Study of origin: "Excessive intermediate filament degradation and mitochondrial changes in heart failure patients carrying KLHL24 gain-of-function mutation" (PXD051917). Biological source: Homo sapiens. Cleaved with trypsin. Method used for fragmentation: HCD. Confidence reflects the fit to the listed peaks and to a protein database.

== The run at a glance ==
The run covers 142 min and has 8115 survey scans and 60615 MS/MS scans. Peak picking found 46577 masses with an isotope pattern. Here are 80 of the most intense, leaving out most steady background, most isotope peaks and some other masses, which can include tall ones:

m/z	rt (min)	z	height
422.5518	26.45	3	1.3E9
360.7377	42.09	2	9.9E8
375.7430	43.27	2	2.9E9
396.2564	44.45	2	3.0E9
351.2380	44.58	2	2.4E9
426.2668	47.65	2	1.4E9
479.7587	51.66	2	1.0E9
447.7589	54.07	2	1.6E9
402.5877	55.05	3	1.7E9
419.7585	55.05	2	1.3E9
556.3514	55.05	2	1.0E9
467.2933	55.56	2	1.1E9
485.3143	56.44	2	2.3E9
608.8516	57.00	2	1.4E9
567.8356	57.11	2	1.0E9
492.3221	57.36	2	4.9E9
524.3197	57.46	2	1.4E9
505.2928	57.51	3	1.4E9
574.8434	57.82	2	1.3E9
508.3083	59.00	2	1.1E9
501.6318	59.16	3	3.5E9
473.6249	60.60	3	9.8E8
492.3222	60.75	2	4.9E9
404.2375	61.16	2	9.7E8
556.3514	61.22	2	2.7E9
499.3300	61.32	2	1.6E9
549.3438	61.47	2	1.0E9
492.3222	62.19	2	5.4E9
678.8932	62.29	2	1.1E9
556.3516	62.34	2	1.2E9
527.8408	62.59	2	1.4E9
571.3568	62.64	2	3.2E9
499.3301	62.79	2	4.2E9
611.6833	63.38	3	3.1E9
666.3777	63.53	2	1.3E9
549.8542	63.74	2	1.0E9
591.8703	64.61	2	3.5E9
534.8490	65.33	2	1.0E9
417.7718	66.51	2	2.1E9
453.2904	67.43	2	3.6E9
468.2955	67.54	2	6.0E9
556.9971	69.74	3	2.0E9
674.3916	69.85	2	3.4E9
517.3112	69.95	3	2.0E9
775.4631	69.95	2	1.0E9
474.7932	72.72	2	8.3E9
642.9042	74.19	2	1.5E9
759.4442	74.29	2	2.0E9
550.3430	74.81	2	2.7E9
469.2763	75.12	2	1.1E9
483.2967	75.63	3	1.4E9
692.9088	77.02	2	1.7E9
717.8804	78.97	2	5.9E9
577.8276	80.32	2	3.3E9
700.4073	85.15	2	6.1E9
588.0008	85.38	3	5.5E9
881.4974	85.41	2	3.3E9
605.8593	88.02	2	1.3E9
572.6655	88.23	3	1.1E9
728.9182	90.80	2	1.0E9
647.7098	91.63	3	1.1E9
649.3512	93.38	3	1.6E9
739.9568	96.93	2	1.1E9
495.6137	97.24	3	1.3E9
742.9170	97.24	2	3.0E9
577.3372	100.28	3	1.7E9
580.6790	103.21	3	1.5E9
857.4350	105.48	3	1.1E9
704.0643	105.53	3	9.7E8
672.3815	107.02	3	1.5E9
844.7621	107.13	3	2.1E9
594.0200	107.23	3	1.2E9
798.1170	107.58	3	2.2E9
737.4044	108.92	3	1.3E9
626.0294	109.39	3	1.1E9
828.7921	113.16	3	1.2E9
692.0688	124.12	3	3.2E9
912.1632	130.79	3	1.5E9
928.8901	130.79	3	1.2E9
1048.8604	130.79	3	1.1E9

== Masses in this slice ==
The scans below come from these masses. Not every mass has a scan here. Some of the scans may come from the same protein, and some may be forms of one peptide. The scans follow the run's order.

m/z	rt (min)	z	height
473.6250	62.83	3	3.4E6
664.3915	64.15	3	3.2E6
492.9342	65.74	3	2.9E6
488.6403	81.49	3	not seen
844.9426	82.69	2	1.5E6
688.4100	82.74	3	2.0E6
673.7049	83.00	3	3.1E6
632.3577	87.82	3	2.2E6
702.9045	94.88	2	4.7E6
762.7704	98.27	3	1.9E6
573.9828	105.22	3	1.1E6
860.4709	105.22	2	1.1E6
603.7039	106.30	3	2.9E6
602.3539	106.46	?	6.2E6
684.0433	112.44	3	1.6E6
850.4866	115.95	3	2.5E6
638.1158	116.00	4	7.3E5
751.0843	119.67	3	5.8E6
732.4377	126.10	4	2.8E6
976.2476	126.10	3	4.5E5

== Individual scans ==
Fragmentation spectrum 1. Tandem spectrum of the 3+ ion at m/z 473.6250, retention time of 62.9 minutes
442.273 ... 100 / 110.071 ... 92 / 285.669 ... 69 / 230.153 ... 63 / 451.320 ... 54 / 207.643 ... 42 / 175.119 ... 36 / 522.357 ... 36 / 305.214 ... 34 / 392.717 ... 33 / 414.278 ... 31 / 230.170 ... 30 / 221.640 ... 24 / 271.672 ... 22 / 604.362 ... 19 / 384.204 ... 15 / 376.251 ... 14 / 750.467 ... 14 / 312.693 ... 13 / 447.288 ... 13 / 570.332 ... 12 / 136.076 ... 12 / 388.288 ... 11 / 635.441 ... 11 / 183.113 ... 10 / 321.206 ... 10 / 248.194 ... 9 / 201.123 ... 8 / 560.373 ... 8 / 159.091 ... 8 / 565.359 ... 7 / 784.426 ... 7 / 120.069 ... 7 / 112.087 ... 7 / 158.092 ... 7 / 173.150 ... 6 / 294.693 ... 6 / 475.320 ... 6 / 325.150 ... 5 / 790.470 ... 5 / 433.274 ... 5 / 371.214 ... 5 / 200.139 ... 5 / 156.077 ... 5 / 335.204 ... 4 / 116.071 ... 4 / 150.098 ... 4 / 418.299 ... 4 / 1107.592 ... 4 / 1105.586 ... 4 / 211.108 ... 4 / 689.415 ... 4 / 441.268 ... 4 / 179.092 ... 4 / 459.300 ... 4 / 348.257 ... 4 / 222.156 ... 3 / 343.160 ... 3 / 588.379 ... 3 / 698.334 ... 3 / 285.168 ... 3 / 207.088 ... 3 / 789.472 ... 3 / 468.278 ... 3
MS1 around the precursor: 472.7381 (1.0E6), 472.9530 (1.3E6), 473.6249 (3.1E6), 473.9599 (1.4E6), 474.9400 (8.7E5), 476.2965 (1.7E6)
Fragment matches: 442.273: b1, 110.071: Imm-H, 285.669: b2(2+), 451.320: y1, 522.357: y2, 305.214: cleaved tag, 392.717: b4(2+), 414.278: a1, 221.640: b1(2+), 384.204: b4-NH3(2+), 750.467: y4, 570.332: b2, 635.441: y3, 784.426: b4, 335.204: b3(2+), 343.160: int(QVD)
ID: [TMTpro]-HQVDLAK[TMTpro]
Conf.: 0.99

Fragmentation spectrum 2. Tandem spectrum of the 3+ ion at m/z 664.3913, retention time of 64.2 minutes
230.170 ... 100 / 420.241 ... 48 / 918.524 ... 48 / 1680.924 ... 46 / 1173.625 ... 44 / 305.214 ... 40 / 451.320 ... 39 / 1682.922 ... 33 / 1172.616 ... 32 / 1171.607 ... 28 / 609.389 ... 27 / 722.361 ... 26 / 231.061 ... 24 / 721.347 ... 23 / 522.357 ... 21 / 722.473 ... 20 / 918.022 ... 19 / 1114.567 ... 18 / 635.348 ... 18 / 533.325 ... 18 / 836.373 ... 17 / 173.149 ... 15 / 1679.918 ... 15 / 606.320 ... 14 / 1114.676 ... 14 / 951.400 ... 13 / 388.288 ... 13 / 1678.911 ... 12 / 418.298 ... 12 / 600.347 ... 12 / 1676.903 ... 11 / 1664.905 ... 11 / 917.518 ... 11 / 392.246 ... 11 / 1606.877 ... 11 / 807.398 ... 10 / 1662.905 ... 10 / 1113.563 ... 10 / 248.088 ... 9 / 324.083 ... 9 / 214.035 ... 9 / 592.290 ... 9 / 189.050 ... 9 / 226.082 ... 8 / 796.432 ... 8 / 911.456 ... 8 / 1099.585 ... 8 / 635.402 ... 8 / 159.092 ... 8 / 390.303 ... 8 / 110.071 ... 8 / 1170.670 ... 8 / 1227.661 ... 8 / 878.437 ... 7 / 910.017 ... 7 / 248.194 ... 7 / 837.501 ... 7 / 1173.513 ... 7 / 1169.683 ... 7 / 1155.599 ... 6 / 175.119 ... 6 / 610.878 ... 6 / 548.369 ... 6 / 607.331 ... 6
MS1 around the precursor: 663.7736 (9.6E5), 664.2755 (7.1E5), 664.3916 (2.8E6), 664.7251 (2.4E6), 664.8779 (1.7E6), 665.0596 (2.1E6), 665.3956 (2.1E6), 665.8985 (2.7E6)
Fragment matches: 305.214: cleaved tag, 451.320: y1, 609.389: y3, 722.361: b5, 522.357: y2, 722.473: y4, 635.348: b7(2+), 392.246: b1, 635.402: y6(2+), 837.501: y5, 607.331: b4
ID: [TMTpro]-SGGTDK[TMTpro]DISAK[TMTpro]
Conf.: 0.99

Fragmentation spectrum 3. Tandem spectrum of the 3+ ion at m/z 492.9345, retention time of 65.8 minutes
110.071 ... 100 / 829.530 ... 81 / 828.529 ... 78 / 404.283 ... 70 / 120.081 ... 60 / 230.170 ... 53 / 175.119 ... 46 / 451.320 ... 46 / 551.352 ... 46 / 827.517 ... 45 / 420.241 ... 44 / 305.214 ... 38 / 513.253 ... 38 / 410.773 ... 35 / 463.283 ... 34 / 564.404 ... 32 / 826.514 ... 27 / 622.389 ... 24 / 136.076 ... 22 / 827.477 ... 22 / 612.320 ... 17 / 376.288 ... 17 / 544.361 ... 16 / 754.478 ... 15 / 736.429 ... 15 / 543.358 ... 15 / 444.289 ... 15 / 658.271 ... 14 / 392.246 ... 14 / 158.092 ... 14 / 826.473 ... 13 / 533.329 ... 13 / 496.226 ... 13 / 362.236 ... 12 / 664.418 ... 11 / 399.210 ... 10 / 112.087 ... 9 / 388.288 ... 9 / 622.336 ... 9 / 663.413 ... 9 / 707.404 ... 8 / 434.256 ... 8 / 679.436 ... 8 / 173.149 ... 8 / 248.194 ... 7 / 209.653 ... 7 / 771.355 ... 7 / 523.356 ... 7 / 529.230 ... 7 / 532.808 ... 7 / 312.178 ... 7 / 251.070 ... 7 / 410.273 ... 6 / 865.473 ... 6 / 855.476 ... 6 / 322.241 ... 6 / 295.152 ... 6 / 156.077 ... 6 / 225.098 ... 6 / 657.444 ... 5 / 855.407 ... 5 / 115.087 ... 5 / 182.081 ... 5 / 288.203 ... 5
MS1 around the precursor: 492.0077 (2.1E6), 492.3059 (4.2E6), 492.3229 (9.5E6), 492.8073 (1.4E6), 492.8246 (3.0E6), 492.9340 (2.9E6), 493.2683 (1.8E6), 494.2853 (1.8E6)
Fragment matches: 110.071: Imm-H, 404.283: b1, 120.081: Imm-F, 175.119: y1, 551.352: b2, 305.214: cleaved tag, 513.253: y4, 622.389: b3, 612.320: y5, 376.288: a1, 736.429: b4, 158.092: y1-NH3, 496.226: y4-NH3, 399.210: y3, 112.087: Imm-R-NH3, 523.356: a2, 312.178: y2, 865.473: b5, 295.152: y2-NH3, 855.407: y7
ID: [TMTpro]-VFANEVNSHR
Conf.: 0.99

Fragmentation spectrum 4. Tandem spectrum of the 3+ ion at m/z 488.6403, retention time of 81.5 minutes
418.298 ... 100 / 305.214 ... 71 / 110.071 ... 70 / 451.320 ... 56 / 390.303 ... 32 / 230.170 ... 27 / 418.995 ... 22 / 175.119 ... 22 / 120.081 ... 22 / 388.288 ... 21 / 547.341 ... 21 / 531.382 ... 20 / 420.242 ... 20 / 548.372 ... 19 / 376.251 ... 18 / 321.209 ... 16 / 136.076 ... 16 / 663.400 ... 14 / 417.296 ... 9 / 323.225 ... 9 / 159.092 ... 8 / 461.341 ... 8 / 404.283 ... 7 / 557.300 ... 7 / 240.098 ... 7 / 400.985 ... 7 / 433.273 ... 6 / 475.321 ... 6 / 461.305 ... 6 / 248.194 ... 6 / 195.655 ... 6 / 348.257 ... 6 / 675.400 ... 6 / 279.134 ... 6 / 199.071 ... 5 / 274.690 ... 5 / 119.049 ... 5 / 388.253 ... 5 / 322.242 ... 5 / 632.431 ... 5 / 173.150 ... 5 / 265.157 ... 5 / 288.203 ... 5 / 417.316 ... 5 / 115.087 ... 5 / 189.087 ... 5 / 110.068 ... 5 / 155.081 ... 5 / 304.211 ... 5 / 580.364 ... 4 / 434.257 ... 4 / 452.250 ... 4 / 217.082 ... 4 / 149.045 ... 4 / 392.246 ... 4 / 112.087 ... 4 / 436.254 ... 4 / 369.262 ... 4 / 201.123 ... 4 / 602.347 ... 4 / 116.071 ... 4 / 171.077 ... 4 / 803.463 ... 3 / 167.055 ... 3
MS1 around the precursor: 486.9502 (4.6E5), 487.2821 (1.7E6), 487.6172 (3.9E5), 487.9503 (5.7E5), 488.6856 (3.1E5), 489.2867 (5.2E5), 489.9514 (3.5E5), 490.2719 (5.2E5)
Fragment matches: 418.298: b1, 305.214: cleaved tag, 451.320: y1, 390.303: a1, 547.341: b2, 548.372: y2, 675.400: b3, 274.690: y2(2+), 803.463: b4
ID: [TMTpro]-IEQQLPK[TMTpro]
Conf.: 0.80
Alternative assignments: another sequence or form (0.20)

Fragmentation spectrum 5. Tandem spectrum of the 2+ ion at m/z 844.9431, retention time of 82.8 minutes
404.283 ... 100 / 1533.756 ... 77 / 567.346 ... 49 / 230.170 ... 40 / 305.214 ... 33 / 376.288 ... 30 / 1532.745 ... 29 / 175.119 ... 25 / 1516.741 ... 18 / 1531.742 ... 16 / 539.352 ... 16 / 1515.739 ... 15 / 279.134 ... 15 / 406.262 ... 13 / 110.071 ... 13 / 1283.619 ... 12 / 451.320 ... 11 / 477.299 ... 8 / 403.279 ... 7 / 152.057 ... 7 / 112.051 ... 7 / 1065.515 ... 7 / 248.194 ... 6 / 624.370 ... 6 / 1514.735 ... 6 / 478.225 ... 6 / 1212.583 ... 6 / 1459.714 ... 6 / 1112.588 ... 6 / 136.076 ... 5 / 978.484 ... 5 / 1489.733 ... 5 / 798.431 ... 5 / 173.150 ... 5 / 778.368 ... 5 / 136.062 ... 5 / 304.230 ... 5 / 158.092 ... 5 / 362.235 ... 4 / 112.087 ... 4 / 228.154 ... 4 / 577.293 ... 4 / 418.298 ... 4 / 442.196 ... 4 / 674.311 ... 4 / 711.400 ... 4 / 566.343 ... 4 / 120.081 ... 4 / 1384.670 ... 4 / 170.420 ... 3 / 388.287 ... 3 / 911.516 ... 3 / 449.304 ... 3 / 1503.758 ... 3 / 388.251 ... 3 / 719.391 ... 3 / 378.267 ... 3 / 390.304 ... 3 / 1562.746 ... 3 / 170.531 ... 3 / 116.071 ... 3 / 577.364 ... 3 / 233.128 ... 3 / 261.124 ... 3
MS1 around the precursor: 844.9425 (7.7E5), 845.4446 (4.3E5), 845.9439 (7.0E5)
Fragment matches: 305.214: cleaved tag, 175.119: y1, 406.262: b1, 1283.619: y12, 477.299: b2, 1065.515: y10, 624.370: b3, 478.225: y4, 1212.583: y11, 1112.588: b8, 978.484: y9, 798.431: b5, 778.368: y7, 158.092: y1-NH3, 112.087: Imm-R-NH3, 577.293: y5, 674.311: y6-NH3, 711.400: b4, 120.081: Imm-F, 911.516: b6, 449.304: a2, 378.267: a1
ID: [TMTpro]-TAFSSLSNVSSER
Conf.: 0.99

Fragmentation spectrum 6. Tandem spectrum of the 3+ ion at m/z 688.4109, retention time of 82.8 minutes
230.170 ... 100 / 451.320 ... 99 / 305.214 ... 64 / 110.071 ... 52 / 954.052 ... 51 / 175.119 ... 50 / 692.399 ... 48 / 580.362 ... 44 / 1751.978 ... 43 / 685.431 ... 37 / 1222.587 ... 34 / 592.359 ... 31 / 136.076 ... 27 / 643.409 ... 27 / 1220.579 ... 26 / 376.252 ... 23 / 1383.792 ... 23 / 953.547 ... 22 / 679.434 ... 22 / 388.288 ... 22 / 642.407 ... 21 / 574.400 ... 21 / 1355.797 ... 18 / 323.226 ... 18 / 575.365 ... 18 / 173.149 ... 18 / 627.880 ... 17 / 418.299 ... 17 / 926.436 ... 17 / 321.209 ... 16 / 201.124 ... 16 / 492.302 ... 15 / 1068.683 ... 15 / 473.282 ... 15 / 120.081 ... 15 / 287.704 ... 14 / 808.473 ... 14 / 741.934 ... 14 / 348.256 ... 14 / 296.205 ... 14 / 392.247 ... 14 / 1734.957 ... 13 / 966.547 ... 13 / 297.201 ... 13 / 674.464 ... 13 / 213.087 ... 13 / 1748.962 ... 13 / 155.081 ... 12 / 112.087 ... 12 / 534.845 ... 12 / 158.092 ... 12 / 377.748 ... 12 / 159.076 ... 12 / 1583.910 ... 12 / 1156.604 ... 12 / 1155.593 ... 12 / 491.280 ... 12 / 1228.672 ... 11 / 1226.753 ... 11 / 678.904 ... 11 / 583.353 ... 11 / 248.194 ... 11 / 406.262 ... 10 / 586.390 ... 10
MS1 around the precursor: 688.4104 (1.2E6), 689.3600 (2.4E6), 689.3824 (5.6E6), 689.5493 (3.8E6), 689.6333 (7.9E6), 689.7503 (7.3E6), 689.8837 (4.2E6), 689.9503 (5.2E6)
Fragment matches: 451.320: y1, 305.214: cleaved tag, 692.399: b10(2+), 580.362: y2, 685.431: b3-NH3, 592.359: b8(2+), 1383.792: b10, 679.434: y3, 574.400: b2, 1355.797: a10, 627.880: b9(2+), 418.299: b1, 492.302: b6(2+), 287.704: b2(2+), 808.473: y4, 741.934: b11(2+), 966.547: y6, 674.464: a3, 112.087: Imm-R-NH3, 583.353: b8-H2O(2+)
ID: [TMTpro]-LRQPPSISAEVEK[TMTpro] isolated at M+1
Conf.: 0.99

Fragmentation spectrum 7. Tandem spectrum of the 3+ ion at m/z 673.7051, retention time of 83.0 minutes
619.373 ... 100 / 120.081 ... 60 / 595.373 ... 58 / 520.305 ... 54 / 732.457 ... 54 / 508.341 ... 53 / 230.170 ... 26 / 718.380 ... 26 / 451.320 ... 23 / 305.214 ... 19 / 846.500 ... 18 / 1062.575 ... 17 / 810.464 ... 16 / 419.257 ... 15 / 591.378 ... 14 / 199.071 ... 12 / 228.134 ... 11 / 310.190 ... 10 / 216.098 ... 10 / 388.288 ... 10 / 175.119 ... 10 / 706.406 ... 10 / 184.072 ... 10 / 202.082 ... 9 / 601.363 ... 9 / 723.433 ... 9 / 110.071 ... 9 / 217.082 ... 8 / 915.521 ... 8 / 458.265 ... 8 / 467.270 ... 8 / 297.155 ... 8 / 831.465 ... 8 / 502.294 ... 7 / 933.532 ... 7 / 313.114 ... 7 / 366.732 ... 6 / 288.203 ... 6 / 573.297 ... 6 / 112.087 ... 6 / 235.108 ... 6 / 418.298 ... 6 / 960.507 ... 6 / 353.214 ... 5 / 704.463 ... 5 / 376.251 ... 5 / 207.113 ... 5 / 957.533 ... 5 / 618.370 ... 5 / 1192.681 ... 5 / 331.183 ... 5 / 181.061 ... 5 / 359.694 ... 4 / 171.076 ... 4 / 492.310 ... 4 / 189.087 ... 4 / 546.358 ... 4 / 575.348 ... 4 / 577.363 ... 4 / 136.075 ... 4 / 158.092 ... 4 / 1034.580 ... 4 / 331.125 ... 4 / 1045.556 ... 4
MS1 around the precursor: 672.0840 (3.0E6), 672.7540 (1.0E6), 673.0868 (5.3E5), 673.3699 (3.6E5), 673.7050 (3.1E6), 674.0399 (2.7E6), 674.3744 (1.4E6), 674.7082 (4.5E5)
Fragment matches: 619.373: b3, 120.081: Imm-F, 595.373: y3, 520.305: b2, 732.457: b4, 508.341: y2, 451.320: y1, 305.214: cleaved tag, 846.500: b5, 1062.575: b7, 810.464: y5, 419.257: b1, 591.378: a3, 199.071: int(SE-H2O), 228.134: int(IN), 216.098: int(SQ), 706.406: y4-NH3, 184.072: int(NS-H2O), 202.082: int(NS), 601.363: b3-H2O, 723.433: y4, 217.082: int(SE), 915.521: b6-H2O, 502.294: b2-H2O, 933.532: b6, 313.114: int(NSE-H2O), 235.108: int(FS), 353.214: y4-H2O(2+), 704.463: a4, 207.113: int(FS-CO), 957.533: y6, 492.310: a2, 189.087: int(SE-CO), 577.363: y3-H2O, 1034.580: a7, 331.125: int(NSE), 1045.556: b7-NH3
ID: [TMTpro]-NTVINSEFSQSGK[TMTpro]
Conf.: 0.99

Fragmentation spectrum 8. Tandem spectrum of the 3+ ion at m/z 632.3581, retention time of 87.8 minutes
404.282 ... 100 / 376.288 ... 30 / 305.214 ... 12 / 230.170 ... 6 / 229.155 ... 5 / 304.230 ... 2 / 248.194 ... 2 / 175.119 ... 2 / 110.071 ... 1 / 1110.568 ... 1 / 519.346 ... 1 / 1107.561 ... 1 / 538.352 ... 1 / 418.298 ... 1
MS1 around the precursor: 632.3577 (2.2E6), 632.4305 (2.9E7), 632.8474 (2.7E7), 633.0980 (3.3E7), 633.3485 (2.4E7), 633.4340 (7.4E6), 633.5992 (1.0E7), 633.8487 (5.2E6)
Fragment matches: 404.282: b1, 376.288: a1, 305.214: cleaved tag, 110.071: Imm-H, 1107.561: b7, 538.352: y2
ID: [TMTpro]-VDMVTEQLHSK[TMTpro]
Conf.: 0.90

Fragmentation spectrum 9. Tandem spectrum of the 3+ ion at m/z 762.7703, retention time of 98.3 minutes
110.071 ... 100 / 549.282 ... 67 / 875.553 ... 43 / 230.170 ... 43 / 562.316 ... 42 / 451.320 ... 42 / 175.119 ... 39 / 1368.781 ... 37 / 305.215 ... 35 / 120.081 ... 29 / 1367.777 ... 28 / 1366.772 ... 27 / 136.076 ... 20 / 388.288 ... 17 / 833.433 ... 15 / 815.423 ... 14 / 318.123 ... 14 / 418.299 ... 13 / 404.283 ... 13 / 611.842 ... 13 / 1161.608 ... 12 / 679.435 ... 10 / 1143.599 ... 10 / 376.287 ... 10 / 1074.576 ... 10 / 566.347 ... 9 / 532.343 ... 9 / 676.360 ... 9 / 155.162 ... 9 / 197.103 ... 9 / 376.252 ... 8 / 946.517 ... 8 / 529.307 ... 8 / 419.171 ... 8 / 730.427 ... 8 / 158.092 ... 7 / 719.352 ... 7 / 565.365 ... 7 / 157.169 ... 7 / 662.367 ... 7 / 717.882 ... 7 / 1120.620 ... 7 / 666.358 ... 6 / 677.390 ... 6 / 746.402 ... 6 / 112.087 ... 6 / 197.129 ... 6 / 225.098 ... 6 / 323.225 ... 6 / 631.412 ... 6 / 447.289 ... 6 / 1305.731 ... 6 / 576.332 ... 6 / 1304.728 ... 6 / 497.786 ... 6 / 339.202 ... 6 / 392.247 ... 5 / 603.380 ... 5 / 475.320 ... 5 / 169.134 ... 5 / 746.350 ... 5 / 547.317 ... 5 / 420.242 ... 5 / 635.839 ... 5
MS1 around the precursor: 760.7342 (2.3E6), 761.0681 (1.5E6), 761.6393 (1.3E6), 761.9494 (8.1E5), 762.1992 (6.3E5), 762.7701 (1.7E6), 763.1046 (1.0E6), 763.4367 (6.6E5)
Fragment matches: 110.071: Imm-H, 875.553: y5, 562.316: b3, 451.320: y1, 305.215: cleaved tag, 833.433: b6, 815.423: b6-H2O, 1161.608: b9, 679.435: y3, 1143.599: b9-H2O, 1074.576: b8, 566.347: y2, 376.252: b1, 946.517: b7, 746.402: b5, 447.289: b2
ID: [TMTpro]-AADPSSLQSHIPVLDK[TMTpro]
Conf.: 0.99

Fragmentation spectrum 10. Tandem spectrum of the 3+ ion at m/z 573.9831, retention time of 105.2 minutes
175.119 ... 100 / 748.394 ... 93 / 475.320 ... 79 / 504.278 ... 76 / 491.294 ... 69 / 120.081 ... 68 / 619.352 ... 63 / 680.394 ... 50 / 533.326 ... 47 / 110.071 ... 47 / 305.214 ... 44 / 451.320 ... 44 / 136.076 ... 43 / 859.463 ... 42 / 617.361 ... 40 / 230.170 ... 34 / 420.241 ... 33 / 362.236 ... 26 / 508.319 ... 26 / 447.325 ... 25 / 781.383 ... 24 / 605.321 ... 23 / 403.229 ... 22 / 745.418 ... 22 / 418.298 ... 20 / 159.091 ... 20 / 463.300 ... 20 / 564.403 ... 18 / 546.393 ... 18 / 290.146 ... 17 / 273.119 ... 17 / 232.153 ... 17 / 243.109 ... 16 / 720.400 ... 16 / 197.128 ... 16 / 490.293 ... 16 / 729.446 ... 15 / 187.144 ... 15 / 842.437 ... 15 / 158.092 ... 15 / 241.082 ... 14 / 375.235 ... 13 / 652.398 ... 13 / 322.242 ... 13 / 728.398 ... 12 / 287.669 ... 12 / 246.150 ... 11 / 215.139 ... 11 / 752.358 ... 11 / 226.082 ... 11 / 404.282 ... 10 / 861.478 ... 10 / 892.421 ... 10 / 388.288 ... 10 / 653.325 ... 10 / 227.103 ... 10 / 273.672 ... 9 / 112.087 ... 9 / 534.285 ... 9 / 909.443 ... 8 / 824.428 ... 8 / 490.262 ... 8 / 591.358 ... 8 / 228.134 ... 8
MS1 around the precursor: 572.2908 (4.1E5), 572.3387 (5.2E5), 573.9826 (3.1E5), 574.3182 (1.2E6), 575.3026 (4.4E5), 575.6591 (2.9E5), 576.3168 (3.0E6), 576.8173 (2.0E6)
Fragment matches: 175.119: y1, 748.394: b3, 504.278: y4, 491.294: b1, 619.352: b2, 305.214: cleaved tag, 859.463: y7, 617.361: y5, 403.229: y3, 745.418: y6, 159.091: Imm-W, 463.300: a1, 290.146: y2, 273.119: y2-NH3, 243.109: int(NQ), 720.400: a3, 197.128: int(LT-H2O), 187.144: int(LT-CO), 842.437: y7-NH3, 158.092: y1-NH3, 728.398: y6-NH3, 215.139: int(LT), 861.478: b4, 112.087: Imm-R-NH3, 591.358: a2, 228.134: int(LN)
ID: [TMTpro]-WQELNQLTIDR
Conf.: 0.99

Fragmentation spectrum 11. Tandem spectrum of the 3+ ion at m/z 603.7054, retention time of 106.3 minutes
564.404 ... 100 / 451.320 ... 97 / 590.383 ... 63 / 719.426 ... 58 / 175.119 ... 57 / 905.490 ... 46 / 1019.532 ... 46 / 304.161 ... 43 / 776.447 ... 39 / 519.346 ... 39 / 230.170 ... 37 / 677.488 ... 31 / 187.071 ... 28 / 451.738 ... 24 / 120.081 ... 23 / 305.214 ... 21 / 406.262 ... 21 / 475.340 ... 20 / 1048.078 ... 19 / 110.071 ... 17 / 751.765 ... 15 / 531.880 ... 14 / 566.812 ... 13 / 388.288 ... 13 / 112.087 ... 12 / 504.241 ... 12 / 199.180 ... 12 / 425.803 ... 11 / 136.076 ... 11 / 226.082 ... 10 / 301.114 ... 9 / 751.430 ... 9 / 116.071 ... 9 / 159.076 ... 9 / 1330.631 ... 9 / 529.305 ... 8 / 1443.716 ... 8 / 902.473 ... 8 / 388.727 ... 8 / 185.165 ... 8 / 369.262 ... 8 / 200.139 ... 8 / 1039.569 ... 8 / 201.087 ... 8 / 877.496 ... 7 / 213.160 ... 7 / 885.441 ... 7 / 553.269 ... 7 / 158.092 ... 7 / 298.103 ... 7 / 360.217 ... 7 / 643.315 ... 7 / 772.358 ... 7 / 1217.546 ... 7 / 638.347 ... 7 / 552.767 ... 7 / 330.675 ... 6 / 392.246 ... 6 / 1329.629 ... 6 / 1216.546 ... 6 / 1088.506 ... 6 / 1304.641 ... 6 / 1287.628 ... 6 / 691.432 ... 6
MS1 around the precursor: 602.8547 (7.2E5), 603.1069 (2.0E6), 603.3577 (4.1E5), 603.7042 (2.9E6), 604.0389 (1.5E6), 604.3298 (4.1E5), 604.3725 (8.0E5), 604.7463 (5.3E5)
Fragment matches: 564.404: y2, 451.320: y1, 590.383: b3, 719.426: b4, 905.490: b6, 1019.532: b7, 776.447: b5, 519.346: b2, 677.488: y3, 187.071: int(EG), 305.214: cleaved tag, 406.262: b1, 301.114: int(GEN), 159.076: int(EG-CO), 201.087: int(AE), 877.496: a6, 691.432: a4
ID: [TMTpro]-TIAEGENLLLK[TMTpro]
Conf.: 0.99

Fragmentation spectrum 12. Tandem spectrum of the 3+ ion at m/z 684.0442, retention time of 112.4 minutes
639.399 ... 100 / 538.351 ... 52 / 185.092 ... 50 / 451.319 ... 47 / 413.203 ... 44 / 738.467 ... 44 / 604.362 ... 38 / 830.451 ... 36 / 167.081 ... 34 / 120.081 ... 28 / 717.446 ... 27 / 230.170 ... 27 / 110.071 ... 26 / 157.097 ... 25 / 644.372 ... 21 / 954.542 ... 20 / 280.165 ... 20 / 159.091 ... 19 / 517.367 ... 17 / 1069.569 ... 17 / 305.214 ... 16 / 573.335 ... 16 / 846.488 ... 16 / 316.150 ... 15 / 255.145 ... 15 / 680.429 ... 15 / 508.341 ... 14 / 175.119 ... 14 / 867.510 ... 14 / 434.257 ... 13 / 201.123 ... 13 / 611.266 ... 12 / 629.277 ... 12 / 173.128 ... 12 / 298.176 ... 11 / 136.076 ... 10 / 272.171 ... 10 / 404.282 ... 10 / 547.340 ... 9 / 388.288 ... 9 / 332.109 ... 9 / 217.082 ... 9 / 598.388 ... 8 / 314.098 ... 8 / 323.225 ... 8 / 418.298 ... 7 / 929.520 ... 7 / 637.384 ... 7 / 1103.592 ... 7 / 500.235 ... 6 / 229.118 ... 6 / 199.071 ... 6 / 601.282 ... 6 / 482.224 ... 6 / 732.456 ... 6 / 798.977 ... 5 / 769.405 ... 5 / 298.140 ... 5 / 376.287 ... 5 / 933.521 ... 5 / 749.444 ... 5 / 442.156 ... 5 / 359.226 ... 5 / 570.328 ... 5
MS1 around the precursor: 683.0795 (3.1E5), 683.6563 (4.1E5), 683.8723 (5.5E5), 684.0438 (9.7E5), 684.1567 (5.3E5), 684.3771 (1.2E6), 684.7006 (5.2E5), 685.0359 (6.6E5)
Fragment matches: 604.362: b3, 830.451: y7, 717.446: b4, 644.372: y6, 159.091: Imm-W, 305.214: cleaved tag, 573.335: y5, 846.488: b5, 255.145: y2-NH3, 175.119: y1, 434.257: b1, 272.171: y2, 547.340: b2, 929.520: y8, 1103.592: b8-H2O, 933.521: b6
ID: [TMTpro]-EIGLESSTVWASTLPR
Conf.: 0.99

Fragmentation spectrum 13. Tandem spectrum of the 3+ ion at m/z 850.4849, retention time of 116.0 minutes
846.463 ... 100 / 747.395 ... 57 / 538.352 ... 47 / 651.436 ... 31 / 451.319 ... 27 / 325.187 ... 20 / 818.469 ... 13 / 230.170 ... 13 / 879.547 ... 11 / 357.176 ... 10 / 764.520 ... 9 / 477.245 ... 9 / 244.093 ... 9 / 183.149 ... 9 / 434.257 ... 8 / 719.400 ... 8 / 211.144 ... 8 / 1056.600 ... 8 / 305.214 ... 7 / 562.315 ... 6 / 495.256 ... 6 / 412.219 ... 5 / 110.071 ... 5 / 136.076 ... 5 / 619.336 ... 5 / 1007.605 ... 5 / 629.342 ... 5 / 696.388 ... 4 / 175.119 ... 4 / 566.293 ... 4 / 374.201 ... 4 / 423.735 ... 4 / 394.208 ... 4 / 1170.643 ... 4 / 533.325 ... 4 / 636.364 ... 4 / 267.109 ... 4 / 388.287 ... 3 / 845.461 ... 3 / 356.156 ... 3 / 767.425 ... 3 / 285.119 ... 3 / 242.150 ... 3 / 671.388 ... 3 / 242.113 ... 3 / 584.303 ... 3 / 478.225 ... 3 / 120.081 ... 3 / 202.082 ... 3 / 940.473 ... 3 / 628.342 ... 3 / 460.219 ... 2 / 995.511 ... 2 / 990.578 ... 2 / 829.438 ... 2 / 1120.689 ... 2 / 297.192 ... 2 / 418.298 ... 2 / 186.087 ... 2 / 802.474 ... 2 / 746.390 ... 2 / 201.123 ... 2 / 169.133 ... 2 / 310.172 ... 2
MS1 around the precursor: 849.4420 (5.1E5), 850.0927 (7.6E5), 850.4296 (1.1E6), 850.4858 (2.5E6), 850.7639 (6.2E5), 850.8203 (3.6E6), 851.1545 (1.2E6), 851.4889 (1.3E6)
Fragment matches: 846.463: b5, 747.395: b4, 538.352: y2, 651.436: y3, 451.319: y1, 325.187: int(QVP), 818.469: a5, 879.547: y5, 357.176: int(LQD), 764.520: y4, 244.093: int(QD), 183.149: int(PL-CO), 434.257: b1, 719.400: a4, 211.144: int(PL), 1056.600: b7, 305.214: cleaved tag, 562.315: b2, 412.219: int(PLNS), 619.336: b3, 1007.605: y6, 1170.643: b8, 242.150: int(LQ), 584.303: int(PLNSTA), 202.082: int(NS), 990.578: y6-NH3, 829.438: b5-NH3, 1120.689: y7, 186.087: int(QG), 201.123: int(IS)
ID: [TMTpro]-EQGQVPLNSTALQDIISK[TMTpro]
Conf.: 0.99
Likely interfering peptide: [TMTpro]-DLYANNVLSGGTTM[Oxidation]YPGIADR (3+), giving 175.119: y1, 533.325: b2, 628.342: y6, 696.388: b3, 767.425: b4, 995.511: b6

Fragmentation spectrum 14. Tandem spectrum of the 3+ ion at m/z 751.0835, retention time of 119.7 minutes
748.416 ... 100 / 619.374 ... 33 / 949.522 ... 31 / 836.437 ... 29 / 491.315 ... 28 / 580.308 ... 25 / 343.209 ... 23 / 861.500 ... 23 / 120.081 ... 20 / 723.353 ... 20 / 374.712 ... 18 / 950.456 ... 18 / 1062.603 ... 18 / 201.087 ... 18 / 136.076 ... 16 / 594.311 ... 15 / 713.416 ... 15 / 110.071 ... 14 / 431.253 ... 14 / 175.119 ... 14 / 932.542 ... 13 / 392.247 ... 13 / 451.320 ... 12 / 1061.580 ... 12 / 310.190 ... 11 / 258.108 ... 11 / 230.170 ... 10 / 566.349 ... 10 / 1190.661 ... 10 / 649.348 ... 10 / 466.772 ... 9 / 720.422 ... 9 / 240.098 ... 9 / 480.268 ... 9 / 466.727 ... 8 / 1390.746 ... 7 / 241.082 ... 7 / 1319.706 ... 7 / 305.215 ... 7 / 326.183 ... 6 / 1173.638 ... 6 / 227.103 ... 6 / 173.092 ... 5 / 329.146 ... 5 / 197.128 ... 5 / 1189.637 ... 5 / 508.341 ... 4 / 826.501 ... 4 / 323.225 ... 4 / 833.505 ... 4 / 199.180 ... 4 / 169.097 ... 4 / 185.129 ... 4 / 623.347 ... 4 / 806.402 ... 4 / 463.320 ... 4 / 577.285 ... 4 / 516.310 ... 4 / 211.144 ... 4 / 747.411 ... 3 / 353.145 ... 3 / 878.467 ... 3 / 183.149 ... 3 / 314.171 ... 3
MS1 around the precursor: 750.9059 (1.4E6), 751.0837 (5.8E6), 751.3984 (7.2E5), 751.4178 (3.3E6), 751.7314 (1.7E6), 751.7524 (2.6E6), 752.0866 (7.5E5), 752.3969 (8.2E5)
Fragment matches: 748.416: b4, 619.374: b3, 949.522: y8, 836.437: y7, 491.315: b2, 343.209: y3, 861.500: b5, 723.353: y6, 1062.603: y9, 201.087: int(AE), 594.311: y5, 110.071: Imm-H, 175.119: y1, 932.542: b6, 392.247: b1, 1061.580: b7, 258.108: int(QE), 1190.661: y10, 720.422: a4, 240.098: int(QE-H2O), 480.268: y4, 1390.746: y12, 1319.706: y11, 305.215: cleaved tag, 326.183: y3-NH3, 1173.638: y10-NH3, 173.092: int(AE-CO), 329.146: int(AEQ), 1189.637: b8, 833.505: a5, 169.097: int(PA), 185.129: int(IA), 463.320: a2, 577.285: y5-NH3, 314.171: int(EIA)
ID: [TMTpro]-SVQEIAEQLLLENHPAR
Conf.: 0.99

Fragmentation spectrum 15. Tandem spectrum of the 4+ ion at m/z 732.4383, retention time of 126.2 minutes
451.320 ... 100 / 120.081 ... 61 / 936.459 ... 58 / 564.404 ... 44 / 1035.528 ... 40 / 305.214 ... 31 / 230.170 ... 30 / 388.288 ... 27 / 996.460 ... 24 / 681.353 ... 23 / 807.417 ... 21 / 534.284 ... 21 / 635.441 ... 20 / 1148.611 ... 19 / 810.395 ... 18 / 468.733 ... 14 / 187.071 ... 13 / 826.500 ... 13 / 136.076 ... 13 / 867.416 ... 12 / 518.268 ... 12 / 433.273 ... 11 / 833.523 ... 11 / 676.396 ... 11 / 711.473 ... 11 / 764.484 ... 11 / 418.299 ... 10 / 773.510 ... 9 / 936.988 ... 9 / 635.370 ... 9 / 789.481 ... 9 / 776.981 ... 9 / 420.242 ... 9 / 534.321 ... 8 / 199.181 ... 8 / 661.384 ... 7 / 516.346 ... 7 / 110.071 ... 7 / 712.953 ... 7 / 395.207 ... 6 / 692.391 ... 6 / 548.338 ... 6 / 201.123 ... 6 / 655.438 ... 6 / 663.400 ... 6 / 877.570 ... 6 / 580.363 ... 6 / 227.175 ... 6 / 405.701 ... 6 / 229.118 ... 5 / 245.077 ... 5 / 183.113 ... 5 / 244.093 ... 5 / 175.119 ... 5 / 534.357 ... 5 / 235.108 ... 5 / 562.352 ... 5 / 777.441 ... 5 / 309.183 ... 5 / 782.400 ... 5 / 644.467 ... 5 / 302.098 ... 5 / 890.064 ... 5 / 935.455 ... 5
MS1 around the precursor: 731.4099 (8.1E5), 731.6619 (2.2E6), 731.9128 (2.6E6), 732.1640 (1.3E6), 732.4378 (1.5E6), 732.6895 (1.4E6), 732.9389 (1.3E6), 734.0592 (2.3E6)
Fragment matches: 451.320: y1, 936.459: b6, 564.404: y2, 1035.528: b7, 305.214: cleaved tag, 807.417: b5, 635.441: y3, 1148.611: b8, 433.273: b1, 833.523: y9(2+), 676.396: int(QDK[TMTpro]), 764.484: y4, 635.370: b3, 789.481: int(IQDK[TMTpro]), 776.981: y8(2+), 534.321: b2, 199.181: int(LI-CO), 712.953: y7(2+), 692.391: b4, 548.338: int(DK[TMTpro]), 201.123: int(EV-CO), 655.438: y6(2+), 877.570: y5, 227.175: int(LI), 229.118: int(EV), 245.077: int(DE), 244.093: int(QD), 302.098: int(GDE), 890.064: y10(2+)
ID: [TMTpro]-QTTGDEVLIIQDK[TMTpro]LEAIK[TMTpro]
Conf.: 0.99

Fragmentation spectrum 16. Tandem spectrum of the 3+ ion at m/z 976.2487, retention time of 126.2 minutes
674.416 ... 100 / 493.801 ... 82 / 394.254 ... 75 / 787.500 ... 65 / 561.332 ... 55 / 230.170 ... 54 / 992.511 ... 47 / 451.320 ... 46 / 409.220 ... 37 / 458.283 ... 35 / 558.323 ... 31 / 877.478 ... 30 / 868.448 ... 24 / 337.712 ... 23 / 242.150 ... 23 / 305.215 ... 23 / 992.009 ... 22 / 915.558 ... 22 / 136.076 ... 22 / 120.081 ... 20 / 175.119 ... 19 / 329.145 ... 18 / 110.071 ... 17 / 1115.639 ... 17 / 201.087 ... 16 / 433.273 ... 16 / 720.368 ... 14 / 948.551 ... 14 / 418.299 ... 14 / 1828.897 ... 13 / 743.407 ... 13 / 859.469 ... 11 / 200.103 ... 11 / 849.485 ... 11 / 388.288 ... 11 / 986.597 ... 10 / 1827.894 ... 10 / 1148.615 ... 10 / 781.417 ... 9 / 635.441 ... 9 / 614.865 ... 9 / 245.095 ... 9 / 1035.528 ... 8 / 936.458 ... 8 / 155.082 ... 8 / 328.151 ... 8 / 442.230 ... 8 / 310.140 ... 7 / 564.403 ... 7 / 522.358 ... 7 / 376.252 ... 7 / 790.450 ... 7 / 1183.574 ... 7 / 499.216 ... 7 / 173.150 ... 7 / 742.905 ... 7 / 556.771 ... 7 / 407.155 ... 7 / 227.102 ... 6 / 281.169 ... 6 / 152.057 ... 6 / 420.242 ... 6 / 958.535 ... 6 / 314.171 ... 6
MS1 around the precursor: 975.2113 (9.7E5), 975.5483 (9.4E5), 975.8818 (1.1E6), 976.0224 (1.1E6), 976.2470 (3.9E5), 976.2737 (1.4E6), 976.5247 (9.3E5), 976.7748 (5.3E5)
Same neutral mass as scan 15, at another charge and at about the same time. Recurring here: that scan's b1, b6, b7, b8, y1, y2 and y3.
Fragment matches: 451.320: y1, 305.215: cleaved tag, 433.273: b1, 1148.615: b8, 635.441: y3, 1035.528: b7, 936.458: b6, 564.403: y2
ID: [TMTpro]-QTTGDEVLIIQDK[TMTpro]LEAIK[TMTpro]
Conf.: 0.90
Likely interfering peptide: [TMTpro]-AGQILQAELLAVYGADPGTQDSSGK[TMTpro]TPVDYAR (4+), giving 175.119: y1, 409.220: y3, 561.332: b3, 674.416: b4, 720.368: y6, 787.500: b5, 915.558: b6, 986.597: b7, 1115.639: b8

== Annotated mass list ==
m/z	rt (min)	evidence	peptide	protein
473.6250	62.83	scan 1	[TMTpro]-HQVDLAK[TMTpro]	DST
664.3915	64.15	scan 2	[TMTpro]-SGGTDK[TMTpro]DISAK[TMTpro]	DST
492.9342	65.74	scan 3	[TMTpro]-VFANEVNSHR	DST
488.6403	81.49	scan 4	[TMTpro]-IEQQLPK[TMTpro] (uncertain)	DST, if the peptide is right
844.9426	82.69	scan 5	[TMTpro]-TAFSSLSNVSSER	DST
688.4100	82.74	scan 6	[TMTpro]-LRQPPSISAEVEK[TMTpro] isolated at M+1	DST
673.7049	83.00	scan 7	[TMTpro]-NTVINSEFSQSGK[TMTpro]	DST
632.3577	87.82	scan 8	[TMTpro]-VDMVTEQLHSK[TMTpro]	DST
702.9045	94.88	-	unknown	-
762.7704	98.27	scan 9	[TMTpro]-AADPSSLQSHIPVLDK[TMTpro]	DST
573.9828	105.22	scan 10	[TMTpro]-WQELNQLTIDR	DST
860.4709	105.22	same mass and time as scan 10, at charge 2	[TMTpro]-WQELNQLTIDR	DST
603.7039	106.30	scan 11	[TMTpro]-TIAEGENLLLK[TMTpro]	DST
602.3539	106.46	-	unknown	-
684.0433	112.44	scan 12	[TMTpro]-EIGLESSTVWASTLPR	DST
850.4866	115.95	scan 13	[TMTpro]-EQGQVPLNSTALQDIISK[TMTpro]	DST
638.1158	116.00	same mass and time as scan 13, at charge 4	[TMTpro]-EQGQVPLNSTALQDIISK[TMTpro]	DST
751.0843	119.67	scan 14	[TMTpro]-SVQEIAEQLLLENHPAR	DST
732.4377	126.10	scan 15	[TMTpro]-QTTGDEVLIIQDK[TMTpro]LEAIK[TMTpro]	DST
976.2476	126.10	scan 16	[TMTpro]-QTTGDEVLIIQDK[TMTpro]LEAIK[TMTpro]	DST

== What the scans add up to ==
- Scans 1, 2, 3, 5, 6, 7, 8, 9, 10, 11, 12, 13, 14, 15 and 16: 14 peptides of Dystonin (DST, Q03001). These scans cover residues 757-773, 2098-2110, 3338-3353, 3484-3496, 4182-4199, 4606-4616, 4906-4916, 5043-5053, 5116-5122, 5680-5697, 6068-6080, 6116-6126, 6640-6649 and 7101-7116 of its 7570 residues. Scan 4 may belong here too.